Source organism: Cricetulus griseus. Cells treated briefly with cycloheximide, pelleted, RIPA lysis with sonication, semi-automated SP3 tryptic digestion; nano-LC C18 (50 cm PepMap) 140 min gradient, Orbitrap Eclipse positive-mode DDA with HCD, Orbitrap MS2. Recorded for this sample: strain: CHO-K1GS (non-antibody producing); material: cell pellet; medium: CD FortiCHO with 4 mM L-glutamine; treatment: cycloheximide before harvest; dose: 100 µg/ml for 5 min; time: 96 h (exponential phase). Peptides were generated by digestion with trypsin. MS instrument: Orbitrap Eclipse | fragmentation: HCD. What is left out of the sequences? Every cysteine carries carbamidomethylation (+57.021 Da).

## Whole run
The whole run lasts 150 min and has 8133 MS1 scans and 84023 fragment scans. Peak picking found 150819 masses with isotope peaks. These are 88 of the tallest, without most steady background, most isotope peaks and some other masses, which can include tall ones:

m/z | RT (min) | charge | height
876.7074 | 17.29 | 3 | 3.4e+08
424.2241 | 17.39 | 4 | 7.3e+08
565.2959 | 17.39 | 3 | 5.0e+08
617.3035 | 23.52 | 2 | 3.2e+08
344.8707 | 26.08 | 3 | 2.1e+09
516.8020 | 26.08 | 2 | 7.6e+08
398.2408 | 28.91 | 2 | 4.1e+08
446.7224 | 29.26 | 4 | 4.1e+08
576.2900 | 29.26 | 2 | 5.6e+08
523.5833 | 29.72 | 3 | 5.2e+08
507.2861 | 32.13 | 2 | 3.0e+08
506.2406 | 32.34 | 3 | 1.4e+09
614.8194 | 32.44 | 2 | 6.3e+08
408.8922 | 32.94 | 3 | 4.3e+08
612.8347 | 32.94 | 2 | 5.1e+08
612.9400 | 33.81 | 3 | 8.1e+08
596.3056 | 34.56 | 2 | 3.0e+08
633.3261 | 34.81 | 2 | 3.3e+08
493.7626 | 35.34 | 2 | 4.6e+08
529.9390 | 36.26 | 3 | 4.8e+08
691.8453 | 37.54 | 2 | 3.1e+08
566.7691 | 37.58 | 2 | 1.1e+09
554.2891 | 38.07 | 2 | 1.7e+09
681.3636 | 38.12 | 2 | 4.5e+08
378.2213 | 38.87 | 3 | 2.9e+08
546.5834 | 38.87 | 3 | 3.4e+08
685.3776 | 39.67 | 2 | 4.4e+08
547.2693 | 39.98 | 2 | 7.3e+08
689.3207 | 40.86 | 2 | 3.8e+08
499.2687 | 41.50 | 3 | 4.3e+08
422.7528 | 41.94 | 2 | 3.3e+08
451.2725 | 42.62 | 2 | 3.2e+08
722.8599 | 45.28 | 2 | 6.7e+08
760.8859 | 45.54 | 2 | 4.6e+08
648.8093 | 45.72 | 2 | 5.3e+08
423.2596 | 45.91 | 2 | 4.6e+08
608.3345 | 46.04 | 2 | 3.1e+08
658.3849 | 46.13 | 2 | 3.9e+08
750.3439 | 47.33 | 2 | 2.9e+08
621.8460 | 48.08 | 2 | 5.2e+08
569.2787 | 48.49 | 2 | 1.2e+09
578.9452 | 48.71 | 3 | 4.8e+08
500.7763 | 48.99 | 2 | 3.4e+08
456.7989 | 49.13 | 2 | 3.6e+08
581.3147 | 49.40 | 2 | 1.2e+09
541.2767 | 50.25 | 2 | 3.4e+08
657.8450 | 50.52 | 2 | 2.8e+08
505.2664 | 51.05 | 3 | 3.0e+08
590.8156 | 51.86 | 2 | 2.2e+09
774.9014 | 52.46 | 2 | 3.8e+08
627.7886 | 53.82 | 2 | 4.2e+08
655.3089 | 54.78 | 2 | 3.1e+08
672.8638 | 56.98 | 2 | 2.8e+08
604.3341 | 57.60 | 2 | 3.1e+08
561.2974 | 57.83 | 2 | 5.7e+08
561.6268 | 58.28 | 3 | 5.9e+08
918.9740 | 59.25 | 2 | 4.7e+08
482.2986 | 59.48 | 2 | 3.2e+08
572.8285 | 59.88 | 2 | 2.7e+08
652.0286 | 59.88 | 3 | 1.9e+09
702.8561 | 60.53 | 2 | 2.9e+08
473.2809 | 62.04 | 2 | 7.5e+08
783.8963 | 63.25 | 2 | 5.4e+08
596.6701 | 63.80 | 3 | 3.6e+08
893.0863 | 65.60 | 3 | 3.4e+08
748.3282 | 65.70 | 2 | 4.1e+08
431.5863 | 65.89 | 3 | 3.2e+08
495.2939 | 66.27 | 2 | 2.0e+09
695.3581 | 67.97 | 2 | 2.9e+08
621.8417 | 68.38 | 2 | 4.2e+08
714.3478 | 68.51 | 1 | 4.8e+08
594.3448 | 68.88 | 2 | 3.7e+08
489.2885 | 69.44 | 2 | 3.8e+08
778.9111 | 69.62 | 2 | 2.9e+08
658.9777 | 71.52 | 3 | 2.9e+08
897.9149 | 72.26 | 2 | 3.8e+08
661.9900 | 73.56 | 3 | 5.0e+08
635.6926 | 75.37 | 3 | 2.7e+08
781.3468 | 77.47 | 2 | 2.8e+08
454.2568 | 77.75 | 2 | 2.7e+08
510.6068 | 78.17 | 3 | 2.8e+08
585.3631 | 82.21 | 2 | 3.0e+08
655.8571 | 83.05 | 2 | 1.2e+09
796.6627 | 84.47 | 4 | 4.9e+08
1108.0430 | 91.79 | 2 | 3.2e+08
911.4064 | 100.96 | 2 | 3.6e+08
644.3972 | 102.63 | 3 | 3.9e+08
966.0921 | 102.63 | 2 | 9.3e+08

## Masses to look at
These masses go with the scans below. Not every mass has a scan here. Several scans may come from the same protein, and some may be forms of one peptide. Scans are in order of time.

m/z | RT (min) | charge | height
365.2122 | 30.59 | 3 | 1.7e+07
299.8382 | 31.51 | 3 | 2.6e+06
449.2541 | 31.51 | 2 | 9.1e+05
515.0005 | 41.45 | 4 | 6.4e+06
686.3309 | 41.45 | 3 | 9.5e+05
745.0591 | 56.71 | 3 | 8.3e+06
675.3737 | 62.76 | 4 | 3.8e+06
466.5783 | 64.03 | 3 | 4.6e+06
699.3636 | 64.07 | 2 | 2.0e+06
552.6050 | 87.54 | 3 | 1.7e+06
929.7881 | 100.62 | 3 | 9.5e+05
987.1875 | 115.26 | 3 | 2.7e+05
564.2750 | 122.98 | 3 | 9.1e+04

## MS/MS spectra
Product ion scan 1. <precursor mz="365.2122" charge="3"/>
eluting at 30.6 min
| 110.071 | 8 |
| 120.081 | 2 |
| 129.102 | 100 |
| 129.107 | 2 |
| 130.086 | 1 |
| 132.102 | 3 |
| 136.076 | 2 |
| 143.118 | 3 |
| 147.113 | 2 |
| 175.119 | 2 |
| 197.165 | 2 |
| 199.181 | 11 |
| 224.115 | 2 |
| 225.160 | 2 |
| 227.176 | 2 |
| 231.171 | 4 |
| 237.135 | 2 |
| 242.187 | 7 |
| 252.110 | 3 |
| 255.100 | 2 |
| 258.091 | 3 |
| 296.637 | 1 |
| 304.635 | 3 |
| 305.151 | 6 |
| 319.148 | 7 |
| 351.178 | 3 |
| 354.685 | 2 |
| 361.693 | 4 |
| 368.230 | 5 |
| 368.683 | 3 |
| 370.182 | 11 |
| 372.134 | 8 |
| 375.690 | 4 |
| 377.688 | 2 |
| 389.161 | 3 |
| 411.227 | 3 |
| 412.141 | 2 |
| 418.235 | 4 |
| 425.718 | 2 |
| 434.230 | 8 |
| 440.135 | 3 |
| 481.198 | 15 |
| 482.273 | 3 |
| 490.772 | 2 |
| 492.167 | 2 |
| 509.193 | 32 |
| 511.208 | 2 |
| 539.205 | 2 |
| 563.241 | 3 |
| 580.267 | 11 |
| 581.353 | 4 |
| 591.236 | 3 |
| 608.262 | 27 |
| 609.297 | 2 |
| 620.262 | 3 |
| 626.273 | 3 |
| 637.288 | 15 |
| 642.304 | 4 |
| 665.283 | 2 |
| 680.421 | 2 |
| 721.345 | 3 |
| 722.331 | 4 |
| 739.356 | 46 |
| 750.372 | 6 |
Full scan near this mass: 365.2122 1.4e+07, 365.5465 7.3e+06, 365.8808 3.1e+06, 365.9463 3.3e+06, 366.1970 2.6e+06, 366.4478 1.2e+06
Likeliest peptide: no reliable match

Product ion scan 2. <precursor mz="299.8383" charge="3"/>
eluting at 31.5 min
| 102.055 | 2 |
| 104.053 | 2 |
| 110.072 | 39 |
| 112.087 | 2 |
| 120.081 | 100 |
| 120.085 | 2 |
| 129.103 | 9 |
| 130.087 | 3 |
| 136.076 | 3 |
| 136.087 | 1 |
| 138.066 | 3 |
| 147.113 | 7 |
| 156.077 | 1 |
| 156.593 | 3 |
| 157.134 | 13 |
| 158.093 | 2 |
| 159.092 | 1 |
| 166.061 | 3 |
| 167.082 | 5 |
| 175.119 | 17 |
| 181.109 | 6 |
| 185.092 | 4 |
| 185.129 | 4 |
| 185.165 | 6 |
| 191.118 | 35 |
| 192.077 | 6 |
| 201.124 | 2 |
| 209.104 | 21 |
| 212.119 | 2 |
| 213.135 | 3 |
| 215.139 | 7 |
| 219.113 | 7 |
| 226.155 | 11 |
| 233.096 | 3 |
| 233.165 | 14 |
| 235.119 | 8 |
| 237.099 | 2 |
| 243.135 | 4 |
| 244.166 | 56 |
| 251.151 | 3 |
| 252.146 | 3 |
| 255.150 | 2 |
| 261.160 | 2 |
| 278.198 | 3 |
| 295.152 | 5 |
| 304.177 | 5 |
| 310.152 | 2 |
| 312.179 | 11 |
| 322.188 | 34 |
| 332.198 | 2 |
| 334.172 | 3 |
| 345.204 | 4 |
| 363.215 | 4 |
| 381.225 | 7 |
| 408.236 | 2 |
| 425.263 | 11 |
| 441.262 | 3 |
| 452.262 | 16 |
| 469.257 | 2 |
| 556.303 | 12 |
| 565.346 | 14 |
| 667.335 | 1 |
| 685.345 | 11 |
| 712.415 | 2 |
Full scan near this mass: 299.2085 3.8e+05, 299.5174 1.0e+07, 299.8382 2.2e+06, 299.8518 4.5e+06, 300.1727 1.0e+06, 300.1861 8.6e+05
Likeliest peptide: VIEMLHR
P(correct): 0.99
Fragment assignments:
| m/z | ion |
|---|---|
| 102.055 | imm E |
| 104.053 | imm M |
| 110.072 | imm H |
| 112.087 | imm R-NH3 |
| 156.593 | y2++ |
| 158.093 | y1-NH3 |
| 175.119 | y1 |
| 185.165 | a2 |
| 213.135 | y3++ |
| 295.152 | y2-NH3 |
| 312.179 | y2 |
| 334.172 | y5-H2O++ |
| 408.236 | y3-NH3 |
| 425.263 | y3 |
| 556.303 | y4 |
| 667.335 | y5-H2O |
| 685.345 | y5 |
Apparently also in the isolation window: LAFIAHPK (3+), giving y1 147.113, b2 185.129, y2 244.166, b3 332.198, y3 381.225, y4 452.262, y5 565.346, y6 712.415

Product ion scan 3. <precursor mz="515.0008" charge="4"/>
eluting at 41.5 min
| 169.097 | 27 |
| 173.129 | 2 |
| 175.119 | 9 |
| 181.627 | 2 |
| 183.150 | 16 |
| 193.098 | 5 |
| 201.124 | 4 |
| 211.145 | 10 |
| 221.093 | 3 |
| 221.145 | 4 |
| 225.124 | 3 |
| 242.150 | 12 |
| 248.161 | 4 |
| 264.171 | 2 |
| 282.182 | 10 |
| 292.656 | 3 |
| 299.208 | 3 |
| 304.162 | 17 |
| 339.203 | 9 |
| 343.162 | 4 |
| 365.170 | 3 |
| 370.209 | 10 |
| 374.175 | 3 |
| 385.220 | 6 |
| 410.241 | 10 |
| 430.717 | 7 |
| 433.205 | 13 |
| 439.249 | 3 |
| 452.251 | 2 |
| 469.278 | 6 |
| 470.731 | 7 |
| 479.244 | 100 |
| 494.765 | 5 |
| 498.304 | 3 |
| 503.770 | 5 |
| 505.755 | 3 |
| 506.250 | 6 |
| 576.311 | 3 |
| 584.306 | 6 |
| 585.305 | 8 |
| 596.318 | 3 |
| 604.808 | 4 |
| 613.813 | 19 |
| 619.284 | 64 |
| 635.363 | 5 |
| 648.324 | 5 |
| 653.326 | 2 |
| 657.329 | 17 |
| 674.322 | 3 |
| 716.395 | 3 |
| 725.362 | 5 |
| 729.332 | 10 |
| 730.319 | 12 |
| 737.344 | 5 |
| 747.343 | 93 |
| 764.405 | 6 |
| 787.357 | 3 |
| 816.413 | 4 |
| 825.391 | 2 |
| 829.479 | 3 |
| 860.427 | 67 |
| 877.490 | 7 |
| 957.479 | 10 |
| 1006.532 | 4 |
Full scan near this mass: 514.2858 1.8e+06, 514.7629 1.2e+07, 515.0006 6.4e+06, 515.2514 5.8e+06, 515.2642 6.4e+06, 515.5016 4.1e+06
Likeliest peptide: IQQVDCSGYELEHLHTK
P(correct): 0.99
Fragment assignments:
| m/z | ion |
|---|---|
| 225.124 | b2-NH3 |
| 242.150 | b2 |
| 248.161 | y2 |
| 343.162 | internal QVD |
| 370.209 | b3 |
| 385.220 | y3 |
| 439.249 | y7++ |
| 452.251 | b4-NH3 |
| 469.278 | b4 |
| 494.765 | y8-H2O++ |
| 498.304 | y4 |
| 503.770 | y8++ |
| 584.306 | b5 |
| 585.305 | y9++ |
| 604.808 | y10-H2O++ |
| 613.813 | y10++ |
| 635.363 | y5 |
| 648.324 | y11-H2O++ |
| 657.329 | y11++ |
| 737.344 | y12++ |
| 764.405 | y6 |
| 877.490 | y7 |
| 1006.532 | y8 |
Apparently also in the isolation window: APIQWEER (2+), giving b2 169.097, y1 175.119, b3 282.182, y2 304.162, b4 410.241, y3 433.205, b5 596.318, y4 619.284, b6 725.362, y5 747.343, y6 860.427, y7 957.479

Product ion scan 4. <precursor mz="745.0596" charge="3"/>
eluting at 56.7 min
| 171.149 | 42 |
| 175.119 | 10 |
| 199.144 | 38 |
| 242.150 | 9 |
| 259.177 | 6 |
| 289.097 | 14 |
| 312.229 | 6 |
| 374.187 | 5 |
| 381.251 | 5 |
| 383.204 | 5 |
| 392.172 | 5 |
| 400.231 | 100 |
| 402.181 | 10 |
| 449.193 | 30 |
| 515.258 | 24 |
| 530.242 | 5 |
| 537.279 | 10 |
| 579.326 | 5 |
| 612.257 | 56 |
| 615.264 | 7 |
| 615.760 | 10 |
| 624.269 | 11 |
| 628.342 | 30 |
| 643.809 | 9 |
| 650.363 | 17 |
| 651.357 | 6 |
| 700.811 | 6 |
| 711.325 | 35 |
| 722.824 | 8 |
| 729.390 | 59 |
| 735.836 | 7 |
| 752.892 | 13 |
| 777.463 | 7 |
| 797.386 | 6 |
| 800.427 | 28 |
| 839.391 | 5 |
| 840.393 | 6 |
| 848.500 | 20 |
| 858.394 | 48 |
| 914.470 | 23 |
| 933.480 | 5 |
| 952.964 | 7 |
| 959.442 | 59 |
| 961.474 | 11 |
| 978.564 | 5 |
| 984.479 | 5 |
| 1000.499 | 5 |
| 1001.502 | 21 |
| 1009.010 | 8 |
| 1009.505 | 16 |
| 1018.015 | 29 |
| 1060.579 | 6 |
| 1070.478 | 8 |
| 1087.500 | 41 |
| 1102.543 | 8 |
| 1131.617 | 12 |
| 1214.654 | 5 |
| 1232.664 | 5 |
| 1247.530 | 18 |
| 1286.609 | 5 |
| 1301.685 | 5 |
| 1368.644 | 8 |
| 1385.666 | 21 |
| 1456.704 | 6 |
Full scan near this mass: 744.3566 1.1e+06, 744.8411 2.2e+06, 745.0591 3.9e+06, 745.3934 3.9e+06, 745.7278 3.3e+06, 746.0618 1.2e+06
Likeliest peptide: VVLSLQHAPDATSNATLDPQR
P(correct): 0.99
Fragment assignments:
| m/z | ion |
|---|---|
| 171.149 | a2 |
| 175.119 | y1 |
| 199.144 | b2 |
| 242.150 | internal LQ |
| 312.229 | b3 |
| 381.251 | b4-H2O |
| 383.204 | y3-NH3 |
| 400.231 | y3 |
| 515.258 | y4 |
| 628.342 | y5 |
| 729.390 | y6 |
| 752.892 | b15++ |
| 777.463 | b7 |
| 797.386 | y15++ |
| 800.427 | y7 |
| 848.500 | b8 |
| 914.470 | y8 |
| 952.964 | y18-NH3++ |
| 961.474 | y18++ |
| 984.479 | y9-NH3 |
| 1001.502 | y9 |
| 1009.010 | y19-H2O++ |
| 1009.505 | y19-NH3++ |
| 1018.015 | y19++ |
| 1060.579 | b10 |
| 1102.543 | y10 |
| 1131.617 | b11 |
| 1214.654 | b12-H2O |
| 1232.664 | b12 |
| 1301.685 | b13-H2O |
| 1368.644 | y13-NH3 |
| 1385.666 | y13 |
| 1456.704 | y14 |

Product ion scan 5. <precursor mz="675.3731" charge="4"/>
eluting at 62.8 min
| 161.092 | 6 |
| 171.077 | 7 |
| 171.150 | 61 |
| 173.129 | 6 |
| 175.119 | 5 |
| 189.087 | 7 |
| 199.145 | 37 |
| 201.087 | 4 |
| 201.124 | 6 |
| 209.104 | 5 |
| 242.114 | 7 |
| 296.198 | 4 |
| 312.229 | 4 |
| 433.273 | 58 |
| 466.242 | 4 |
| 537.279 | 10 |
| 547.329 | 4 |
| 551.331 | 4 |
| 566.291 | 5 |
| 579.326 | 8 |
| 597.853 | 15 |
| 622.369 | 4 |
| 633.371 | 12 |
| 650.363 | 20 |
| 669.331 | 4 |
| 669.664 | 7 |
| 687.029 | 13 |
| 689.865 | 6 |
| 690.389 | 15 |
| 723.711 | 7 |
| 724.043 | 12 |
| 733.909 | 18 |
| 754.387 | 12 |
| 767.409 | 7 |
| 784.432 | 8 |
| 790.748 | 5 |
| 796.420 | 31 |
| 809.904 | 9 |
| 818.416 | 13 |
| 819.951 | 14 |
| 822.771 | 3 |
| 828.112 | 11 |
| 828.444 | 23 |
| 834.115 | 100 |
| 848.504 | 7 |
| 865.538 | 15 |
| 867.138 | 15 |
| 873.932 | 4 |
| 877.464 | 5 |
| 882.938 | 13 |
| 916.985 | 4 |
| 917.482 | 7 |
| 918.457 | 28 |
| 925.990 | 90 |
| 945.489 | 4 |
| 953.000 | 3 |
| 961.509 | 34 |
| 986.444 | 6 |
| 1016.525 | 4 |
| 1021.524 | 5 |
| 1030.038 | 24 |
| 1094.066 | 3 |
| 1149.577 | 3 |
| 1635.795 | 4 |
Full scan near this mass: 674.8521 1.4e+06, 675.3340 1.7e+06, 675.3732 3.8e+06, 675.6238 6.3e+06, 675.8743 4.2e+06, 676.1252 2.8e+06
Against scan 4, the neutral mass is about 465.31 Da heavier. Shared peaks include that scan's b2, b3, b8 and y1. Shifted by that mass: that scan's y3 to 865.538 (y7 here).
Likeliest peptide: VVLSLQHAPDATSNATLDPQRVPLR
P(correct): 0.99
Fragment assignments:
| m/z | ion |
|---|---|
| 161.092 | internal TS-CO |
| 171.077 | internal TS-H2O |
| 171.150 | a2 |
| 173.129 | internal LS-CO |
| 175.119 | y1 |
| 189.087 | internal TS |
| 199.145 | b2 |
| 201.124 | internal LS |
| 209.104 | internal HA |
| 312.229 | b3 |
| 433.273 | y7++ |
| 466.242 | internal SLQH |
| 547.329 | y9++ |
| 597.853 | y10++ |
| 633.371 | y11++ |
| 687.029 | y19+++ |
| 690.389 | y12++ |
| 733.909 | y13++ |
| 767.409 | y21+++ |
| 784.432 | y14++ |
| 796.420 | y22+++ |
| 819.951 | y15++ |
| 834.115 | y23+++ |
| 848.504 | b8 |
| 865.538 | y7 |
| 867.138 | y24+++ |
| 877.464 | y16++ |
| 916.985 | y17-H2O++ |
| 917.482 | y17-H2O++ 13C |
| 925.990 | y17++ |
| 953.000 | y18-NH3++ |
| 961.509 | y18++ |
| 1094.066 | y20++ |

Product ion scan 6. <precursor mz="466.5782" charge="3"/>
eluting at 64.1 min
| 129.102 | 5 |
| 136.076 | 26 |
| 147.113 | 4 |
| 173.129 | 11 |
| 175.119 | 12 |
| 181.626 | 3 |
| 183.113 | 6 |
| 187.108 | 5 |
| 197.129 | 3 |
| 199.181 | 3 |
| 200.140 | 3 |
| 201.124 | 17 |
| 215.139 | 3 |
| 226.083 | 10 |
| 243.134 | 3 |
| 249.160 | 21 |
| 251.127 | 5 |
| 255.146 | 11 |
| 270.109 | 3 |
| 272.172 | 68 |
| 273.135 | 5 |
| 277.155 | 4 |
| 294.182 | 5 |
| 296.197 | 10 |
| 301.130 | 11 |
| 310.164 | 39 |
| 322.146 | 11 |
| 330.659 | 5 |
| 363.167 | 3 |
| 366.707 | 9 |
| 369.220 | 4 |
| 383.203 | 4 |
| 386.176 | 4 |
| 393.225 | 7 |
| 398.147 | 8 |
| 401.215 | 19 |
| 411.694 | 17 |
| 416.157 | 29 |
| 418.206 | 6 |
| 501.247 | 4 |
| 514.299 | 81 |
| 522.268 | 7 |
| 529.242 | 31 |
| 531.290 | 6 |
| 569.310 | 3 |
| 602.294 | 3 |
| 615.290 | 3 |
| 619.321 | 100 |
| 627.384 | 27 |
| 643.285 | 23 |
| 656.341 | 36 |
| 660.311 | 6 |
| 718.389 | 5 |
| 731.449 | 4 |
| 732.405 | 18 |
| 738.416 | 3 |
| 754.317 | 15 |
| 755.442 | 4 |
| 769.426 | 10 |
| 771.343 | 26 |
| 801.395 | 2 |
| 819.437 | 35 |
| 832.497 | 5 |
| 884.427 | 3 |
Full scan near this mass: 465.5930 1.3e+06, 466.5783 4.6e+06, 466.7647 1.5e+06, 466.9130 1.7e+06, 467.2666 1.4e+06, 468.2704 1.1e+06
Likeliest peptide: HYDLNQLLEPR
P(correct): 0.99
Fragment assignments:
| m/z | ion |
|---|---|
| 136.076 | imm Y |
| 175.119 | y1 |
| 215.139 | internal LE-CO |
| 243.134 | internal LE |
| 255.146 | y2-NH3 |
| 272.172 | y2 |
| 273.135 | a2 |
| 301.130 | b2 |
| 322.146 | b5++ |
| 369.220 | y6-H2O++ |
| 383.203 | y3-H2O |
| 386.176 | b6++ |
| 398.147 | b3-H2O |
| 401.215 | y3 |
| 416.157 | b3 |
| 501.247 | a4 |
| 514.299 | y4 |
| 529.242 | b4 |
| 615.290 | a5 |
| 627.384 | y5 |
| 643.285 | b5 |
| 738.416 | y6-NH3 |
| 754.317 | b6-NH3 |
| 755.442 | y6 |
| 771.343 | b6 |
| 884.427 | b7 |
Apparently also in the isolation window: ISLPEAFR (2+), giving b2 201.124, y3 393.225, y4 522.268, y5 619.321, y6 732.405, y7 819.437

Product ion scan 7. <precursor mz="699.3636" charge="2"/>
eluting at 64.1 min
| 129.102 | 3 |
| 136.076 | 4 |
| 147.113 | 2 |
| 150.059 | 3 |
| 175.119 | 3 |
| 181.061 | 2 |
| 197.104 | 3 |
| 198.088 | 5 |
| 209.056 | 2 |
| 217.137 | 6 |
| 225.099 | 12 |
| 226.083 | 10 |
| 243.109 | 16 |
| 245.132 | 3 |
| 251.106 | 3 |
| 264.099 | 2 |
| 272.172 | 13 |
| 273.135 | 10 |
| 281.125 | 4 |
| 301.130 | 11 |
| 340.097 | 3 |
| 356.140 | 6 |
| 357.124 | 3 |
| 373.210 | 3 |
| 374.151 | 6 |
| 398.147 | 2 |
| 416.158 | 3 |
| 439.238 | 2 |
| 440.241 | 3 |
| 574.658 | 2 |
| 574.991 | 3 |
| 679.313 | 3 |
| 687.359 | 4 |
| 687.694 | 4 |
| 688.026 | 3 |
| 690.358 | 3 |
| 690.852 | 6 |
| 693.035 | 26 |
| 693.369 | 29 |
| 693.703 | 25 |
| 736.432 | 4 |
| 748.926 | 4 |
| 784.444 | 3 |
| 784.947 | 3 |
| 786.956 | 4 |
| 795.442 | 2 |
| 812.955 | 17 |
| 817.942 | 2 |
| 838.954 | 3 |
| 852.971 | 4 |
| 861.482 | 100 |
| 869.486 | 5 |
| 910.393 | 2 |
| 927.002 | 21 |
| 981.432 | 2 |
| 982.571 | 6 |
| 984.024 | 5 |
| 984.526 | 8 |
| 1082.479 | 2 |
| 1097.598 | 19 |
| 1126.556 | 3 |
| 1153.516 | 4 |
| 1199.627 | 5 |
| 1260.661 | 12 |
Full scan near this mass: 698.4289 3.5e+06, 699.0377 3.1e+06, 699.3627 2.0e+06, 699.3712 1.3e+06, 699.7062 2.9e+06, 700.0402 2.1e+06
Same neutral mass as scan 6, at another charge and at about the same time. Shared peaks include that scan's b2, b3, y1 and y2.
Likeliest peptide: HYDLNQLLEPR
P(correct): 0.99
Fragment assignments:
| m/z | ion |
|---|---|
| 136.076 | imm Y |
| 175.119 | y1 |
| 272.172 | y2 |
| 273.135 | a2 |
| 301.130 | b2 |
| 398.147 | b3-H2O |
| 416.158 | b3 |
| 690.358 | p-H2O++ |
| 690.852 | p-NH3++ |
| 869.486 | y7 |
| 982.571 | y8 |
| 1097.598 | y9 |
| 1126.556 | b9 |
| 1260.661 | y10 |

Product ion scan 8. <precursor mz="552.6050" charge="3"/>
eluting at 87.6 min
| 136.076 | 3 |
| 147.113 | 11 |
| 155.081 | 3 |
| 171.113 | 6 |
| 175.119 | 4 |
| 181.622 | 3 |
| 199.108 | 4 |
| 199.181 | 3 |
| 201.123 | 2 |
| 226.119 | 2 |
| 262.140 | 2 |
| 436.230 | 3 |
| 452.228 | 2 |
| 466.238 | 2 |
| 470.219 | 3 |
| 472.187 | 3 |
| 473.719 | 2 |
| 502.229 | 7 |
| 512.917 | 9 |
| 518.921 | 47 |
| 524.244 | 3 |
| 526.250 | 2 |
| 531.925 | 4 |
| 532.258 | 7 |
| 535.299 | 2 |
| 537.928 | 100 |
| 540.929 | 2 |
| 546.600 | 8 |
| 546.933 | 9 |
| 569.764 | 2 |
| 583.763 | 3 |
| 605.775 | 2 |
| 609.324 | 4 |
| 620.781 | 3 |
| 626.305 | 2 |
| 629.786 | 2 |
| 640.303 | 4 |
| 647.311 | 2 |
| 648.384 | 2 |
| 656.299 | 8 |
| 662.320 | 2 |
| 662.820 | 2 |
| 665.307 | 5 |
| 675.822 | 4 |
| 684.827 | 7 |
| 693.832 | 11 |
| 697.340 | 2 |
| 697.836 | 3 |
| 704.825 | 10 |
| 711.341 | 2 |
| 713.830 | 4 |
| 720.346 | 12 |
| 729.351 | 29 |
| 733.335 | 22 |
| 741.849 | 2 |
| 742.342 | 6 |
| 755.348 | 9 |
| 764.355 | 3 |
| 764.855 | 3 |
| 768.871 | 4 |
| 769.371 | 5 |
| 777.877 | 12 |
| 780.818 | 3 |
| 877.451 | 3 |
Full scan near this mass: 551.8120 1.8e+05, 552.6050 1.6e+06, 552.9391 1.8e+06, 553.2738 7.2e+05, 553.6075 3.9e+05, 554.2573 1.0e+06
Likeliest peptide: TPAGLQVLNDYLADK, carrying a calcium ion in place of two protons (+37.947 Da) at an undetermined site
P(correct): 0.40
Other candidates: something unlisted - 0.60
Fragment assignments:
| m/z | ion |
|---|---|
| 136.076 | imm Y |
| 147.113 | y1 |
| 171.113 | a2 |
| 199.108 | b2 |
| 226.119 | internal PAG |
| 262.140 | y2 |
| 518.921 | y14+++ |
| 546.600 | p-H2O+++ |
| 546.933 | p-NH3+++ |
| 609.324 | y5 |
| 684.827 | y12-H2O++ |
| 693.832 | y12++ |
| 720.346 | y13-H2O++ |
| 729.351 | y13++ |
| 768.871 | y14-H2O++ |
| 769.371 | y14-NH3++ |
| 777.877 | y14++ |

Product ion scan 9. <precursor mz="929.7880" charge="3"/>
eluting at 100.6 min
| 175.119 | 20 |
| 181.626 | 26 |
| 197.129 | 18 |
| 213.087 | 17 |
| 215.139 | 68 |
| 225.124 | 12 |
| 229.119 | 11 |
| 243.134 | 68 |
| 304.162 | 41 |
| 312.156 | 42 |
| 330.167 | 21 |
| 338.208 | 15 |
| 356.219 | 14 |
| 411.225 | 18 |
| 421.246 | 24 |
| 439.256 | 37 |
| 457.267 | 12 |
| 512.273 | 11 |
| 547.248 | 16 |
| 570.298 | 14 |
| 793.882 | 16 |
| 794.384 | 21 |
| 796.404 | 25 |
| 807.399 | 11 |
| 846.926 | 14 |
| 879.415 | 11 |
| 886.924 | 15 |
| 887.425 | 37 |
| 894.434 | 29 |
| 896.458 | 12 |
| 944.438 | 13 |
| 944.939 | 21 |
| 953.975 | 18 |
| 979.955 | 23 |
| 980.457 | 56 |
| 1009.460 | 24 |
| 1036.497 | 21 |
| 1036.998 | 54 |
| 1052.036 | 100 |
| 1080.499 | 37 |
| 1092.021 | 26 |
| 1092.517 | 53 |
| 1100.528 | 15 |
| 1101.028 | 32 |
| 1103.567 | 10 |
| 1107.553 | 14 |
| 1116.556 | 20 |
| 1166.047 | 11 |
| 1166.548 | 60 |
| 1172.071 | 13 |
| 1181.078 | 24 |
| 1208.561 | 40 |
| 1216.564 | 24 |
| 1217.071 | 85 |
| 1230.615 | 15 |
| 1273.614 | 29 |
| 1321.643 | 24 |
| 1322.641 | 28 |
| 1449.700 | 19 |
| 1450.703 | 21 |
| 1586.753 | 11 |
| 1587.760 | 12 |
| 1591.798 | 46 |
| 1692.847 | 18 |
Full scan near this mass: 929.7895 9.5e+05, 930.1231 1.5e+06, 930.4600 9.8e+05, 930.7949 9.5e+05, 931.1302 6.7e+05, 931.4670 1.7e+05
Likeliest peptide: ELLTMQLADWHQLQADSFIQDER
P(correct): 0.99
Fragment assignments:
| m/z | ion |
|---|---|
| 175.119 | y1 |
| 215.139 | a2 |
| 225.124 | b2-H2O |
| 243.134 | b2 |
| 304.162 | y2 |
| 338.208 | b3-H2O |
| 356.219 | b3 |
| 439.256 | b4-H2O |
| 457.267 | b4 |
| 547.248 | y4 |
| 570.298 | b5-H2O |
| 793.882 | y13++ |
| 794.384 | y13++ 13C |
| 807.399 | y6 |
| 886.924 | y14++ |
| 894.434 | y7 |
| 944.438 | y15++ |
| 944.939 | y15++ 13C |
| 979.955 | y16++ |
| 1009.460 | y8 |
| 1036.497 | y17++ |
| 1080.499 | y9 |
| 1092.021 | y18-NH3++ |
| 1092.517 | y18-NH3++ 13C |
| 1100.528 | y18++ |
| 1101.028 | y18++ 13C |
| 1166.047 | y19++ |
| 1208.561 | y10 |
| 1216.564 | y20++ |
| 1321.643 | y11 |
| 1322.641 | y11 13C |
| 1449.700 | y12 |
| 1450.703 | y12 13C |
| 1586.753 | y13 |
| 1587.760 | y13 13C |

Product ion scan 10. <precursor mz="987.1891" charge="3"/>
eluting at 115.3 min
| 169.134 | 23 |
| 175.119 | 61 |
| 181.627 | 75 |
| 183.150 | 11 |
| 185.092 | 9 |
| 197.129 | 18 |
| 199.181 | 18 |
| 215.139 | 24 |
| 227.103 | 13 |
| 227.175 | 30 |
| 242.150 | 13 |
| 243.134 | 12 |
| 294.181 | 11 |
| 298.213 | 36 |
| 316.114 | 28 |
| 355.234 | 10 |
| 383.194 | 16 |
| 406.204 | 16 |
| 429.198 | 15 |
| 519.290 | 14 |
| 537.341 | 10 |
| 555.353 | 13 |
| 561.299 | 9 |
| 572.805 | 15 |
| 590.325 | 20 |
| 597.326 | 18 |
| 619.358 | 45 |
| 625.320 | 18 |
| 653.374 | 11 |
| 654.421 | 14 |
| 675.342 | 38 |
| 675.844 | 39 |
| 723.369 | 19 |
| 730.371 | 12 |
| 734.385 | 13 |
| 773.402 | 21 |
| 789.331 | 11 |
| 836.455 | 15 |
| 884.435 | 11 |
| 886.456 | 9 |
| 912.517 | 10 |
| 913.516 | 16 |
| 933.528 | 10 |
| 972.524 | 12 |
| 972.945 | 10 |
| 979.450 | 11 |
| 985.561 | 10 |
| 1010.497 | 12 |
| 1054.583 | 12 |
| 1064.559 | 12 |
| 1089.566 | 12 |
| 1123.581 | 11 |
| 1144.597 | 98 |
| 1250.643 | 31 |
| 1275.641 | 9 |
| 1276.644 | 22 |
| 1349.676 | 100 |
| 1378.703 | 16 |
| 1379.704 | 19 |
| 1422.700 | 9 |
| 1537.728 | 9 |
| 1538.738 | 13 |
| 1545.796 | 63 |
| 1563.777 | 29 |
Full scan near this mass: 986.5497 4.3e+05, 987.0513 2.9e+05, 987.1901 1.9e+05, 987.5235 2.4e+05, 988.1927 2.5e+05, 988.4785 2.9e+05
Likeliest peptide: LVQTLVADTPLTAVDFMPDGATLAIGSSR
P(correct): 0.90
Fragment assignments:
| m/z | ion |
|---|---|
| 175.119 | y1 |
| 242.150 | internal AIG |
| 298.213 | internal LAI |
| 355.234 | internal LAIG |
| 406.204 | y4 |
| 519.290 | y5 |
| 537.341 | b5-H2O |
| 555.353 | b5 |
| 572.805 | y12++ |
| 590.325 | y6 |
| 597.326 | internal PLTAVD |
| 654.421 | b6 |
| 1144.597 | y12 |
| 1250.643 | y25-H2O++ |
| 1275.641 | y13 |
| 1422.700 | y14 |
| 1537.728 | y15 |
| 1538.738 | y15 13C |
Apparently also in the isolation window: EEGLPVPELFEDPLFSR (2+), giving b3 316.114, b4 429.198, y5 619.358, b6 625.320, y6 734.385, y8 1010.497, y9 1123.581, y11 1349.676, y13 1545.796

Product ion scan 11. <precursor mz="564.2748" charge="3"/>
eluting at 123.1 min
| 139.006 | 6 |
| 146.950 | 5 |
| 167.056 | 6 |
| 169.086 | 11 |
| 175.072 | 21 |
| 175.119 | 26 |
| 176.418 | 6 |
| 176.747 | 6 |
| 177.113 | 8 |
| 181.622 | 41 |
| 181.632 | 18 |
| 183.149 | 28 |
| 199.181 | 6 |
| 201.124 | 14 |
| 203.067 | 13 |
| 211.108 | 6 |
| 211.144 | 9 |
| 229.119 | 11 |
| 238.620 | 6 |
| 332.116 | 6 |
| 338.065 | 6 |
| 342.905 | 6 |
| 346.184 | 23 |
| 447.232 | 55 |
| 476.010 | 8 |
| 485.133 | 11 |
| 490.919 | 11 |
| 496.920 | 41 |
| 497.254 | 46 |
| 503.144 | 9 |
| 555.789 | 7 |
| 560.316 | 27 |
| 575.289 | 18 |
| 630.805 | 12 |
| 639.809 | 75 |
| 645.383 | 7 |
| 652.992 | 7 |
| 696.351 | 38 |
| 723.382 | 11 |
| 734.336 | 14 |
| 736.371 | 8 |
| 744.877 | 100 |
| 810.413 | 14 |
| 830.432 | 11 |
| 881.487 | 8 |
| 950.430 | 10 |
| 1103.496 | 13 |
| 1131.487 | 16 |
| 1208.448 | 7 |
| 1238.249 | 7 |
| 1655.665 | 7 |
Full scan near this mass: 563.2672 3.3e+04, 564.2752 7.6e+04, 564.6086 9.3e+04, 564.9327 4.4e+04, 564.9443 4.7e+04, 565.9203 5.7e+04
Likeliest peptide: DSPIEAVFSYLTGNR and a sodium ion in place of a proton (+21.982 Da), position not fixed by the fragments
P(correct): 0.90
Fragment assignments:
| m/z | ion |
|---|---|
| 175.072 | a2 |
| 175.119 | y1 |
| 183.149 | internal PI-CO |
| 203.067 | b2 |
| 211.144 | internal PI |
| 346.184 | y3 |
| 447.232 | y4 |
| 496.920 | y13+++ |
| 497.254 | y13+++ 13C |
| 555.789 | y10-NH3++ |
| 560.316 | y5 |
| 630.805 | y11-H2O++ |
| 639.809 | y11++ |
| 696.351 | y12++ |
| 723.382 | y6 |
| 734.336 | b7 |
| 736.371 | y13-NH3++ |
| 744.877 | y13++ |
| 810.413 | y7 |
| 950.430 | b9-H2O |

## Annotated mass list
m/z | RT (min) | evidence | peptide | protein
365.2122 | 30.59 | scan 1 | unlabelled | -
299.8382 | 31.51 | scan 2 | VIEMLHR | Neuronal acetylcholine receptor subunit alpha-10 (A0A061IG84)
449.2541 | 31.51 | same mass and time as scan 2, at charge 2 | VIEMLHR | Neuronal acetylcholine receptor subunit alpha-10 (A0A061IG84)
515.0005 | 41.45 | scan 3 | IQQVDCSGYELEHLHTK | Neuronal acetylcholine receptor subunit alpha-10 (A0A061IG84)
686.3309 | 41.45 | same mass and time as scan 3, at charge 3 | IQQVDCSGYELEHLHTK | Neuronal acetylcholine receptor subunit alpha-10 (A0A061IG84)
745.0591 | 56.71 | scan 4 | VVLSLQHAPDATSNATLDPQR | Neuronal acetylcholine receptor subunit alpha-10 (A0A061IG84)
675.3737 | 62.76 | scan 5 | VVLSLQHAPDATSNATLDPQRVPLR | Neuronal acetylcholine receptor subunit alpha-10 (A0A061IG84)
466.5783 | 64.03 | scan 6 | HYDLNQLLEPR | Neuronal acetylcholine receptor subunit alpha-10 (A0A061IG84)
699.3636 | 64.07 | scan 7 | HYDLNQLLEPR | Neuronal acetylcholine receptor subunit alpha-10 (A0A061IG84)
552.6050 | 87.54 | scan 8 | TPAGLQVLNDYLADK plus a calcium ion in place of two protons (+37.947 Da), site not determined (only a guess) | Eef1b2, if the peptide is right
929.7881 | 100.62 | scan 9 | ELLTMQLADWHQLQADSFIQDER | Neuronal acetylcholine receptor subunit alpha-10 (A0A061IG84)
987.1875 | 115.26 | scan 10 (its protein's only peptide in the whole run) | LVQTLVADTPLTAVDFMPDGATLAIGSSR | Protein NEDD1 (G3HBI5) (rests on one peptide)
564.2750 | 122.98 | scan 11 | DSPIEAVFSYLTGNR with a sodium ion in place of a proton (+21.982 Da) (unlocalised) | Neuronal acetylcholine receptor subunit alpha-10 (A0A061IG84)

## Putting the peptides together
- Scans 2, 3, 4, 5, 6, 7, 9 and 11: 7 peptides of Neuronal acetylcholine receptor subunit alpha-10 (H671_3g8573, A0A061IG84). These scans cover residues 1272-1286, 1317-1339, 1447-1457, 1643-1666 and 1701-1725 of its 2236 residues.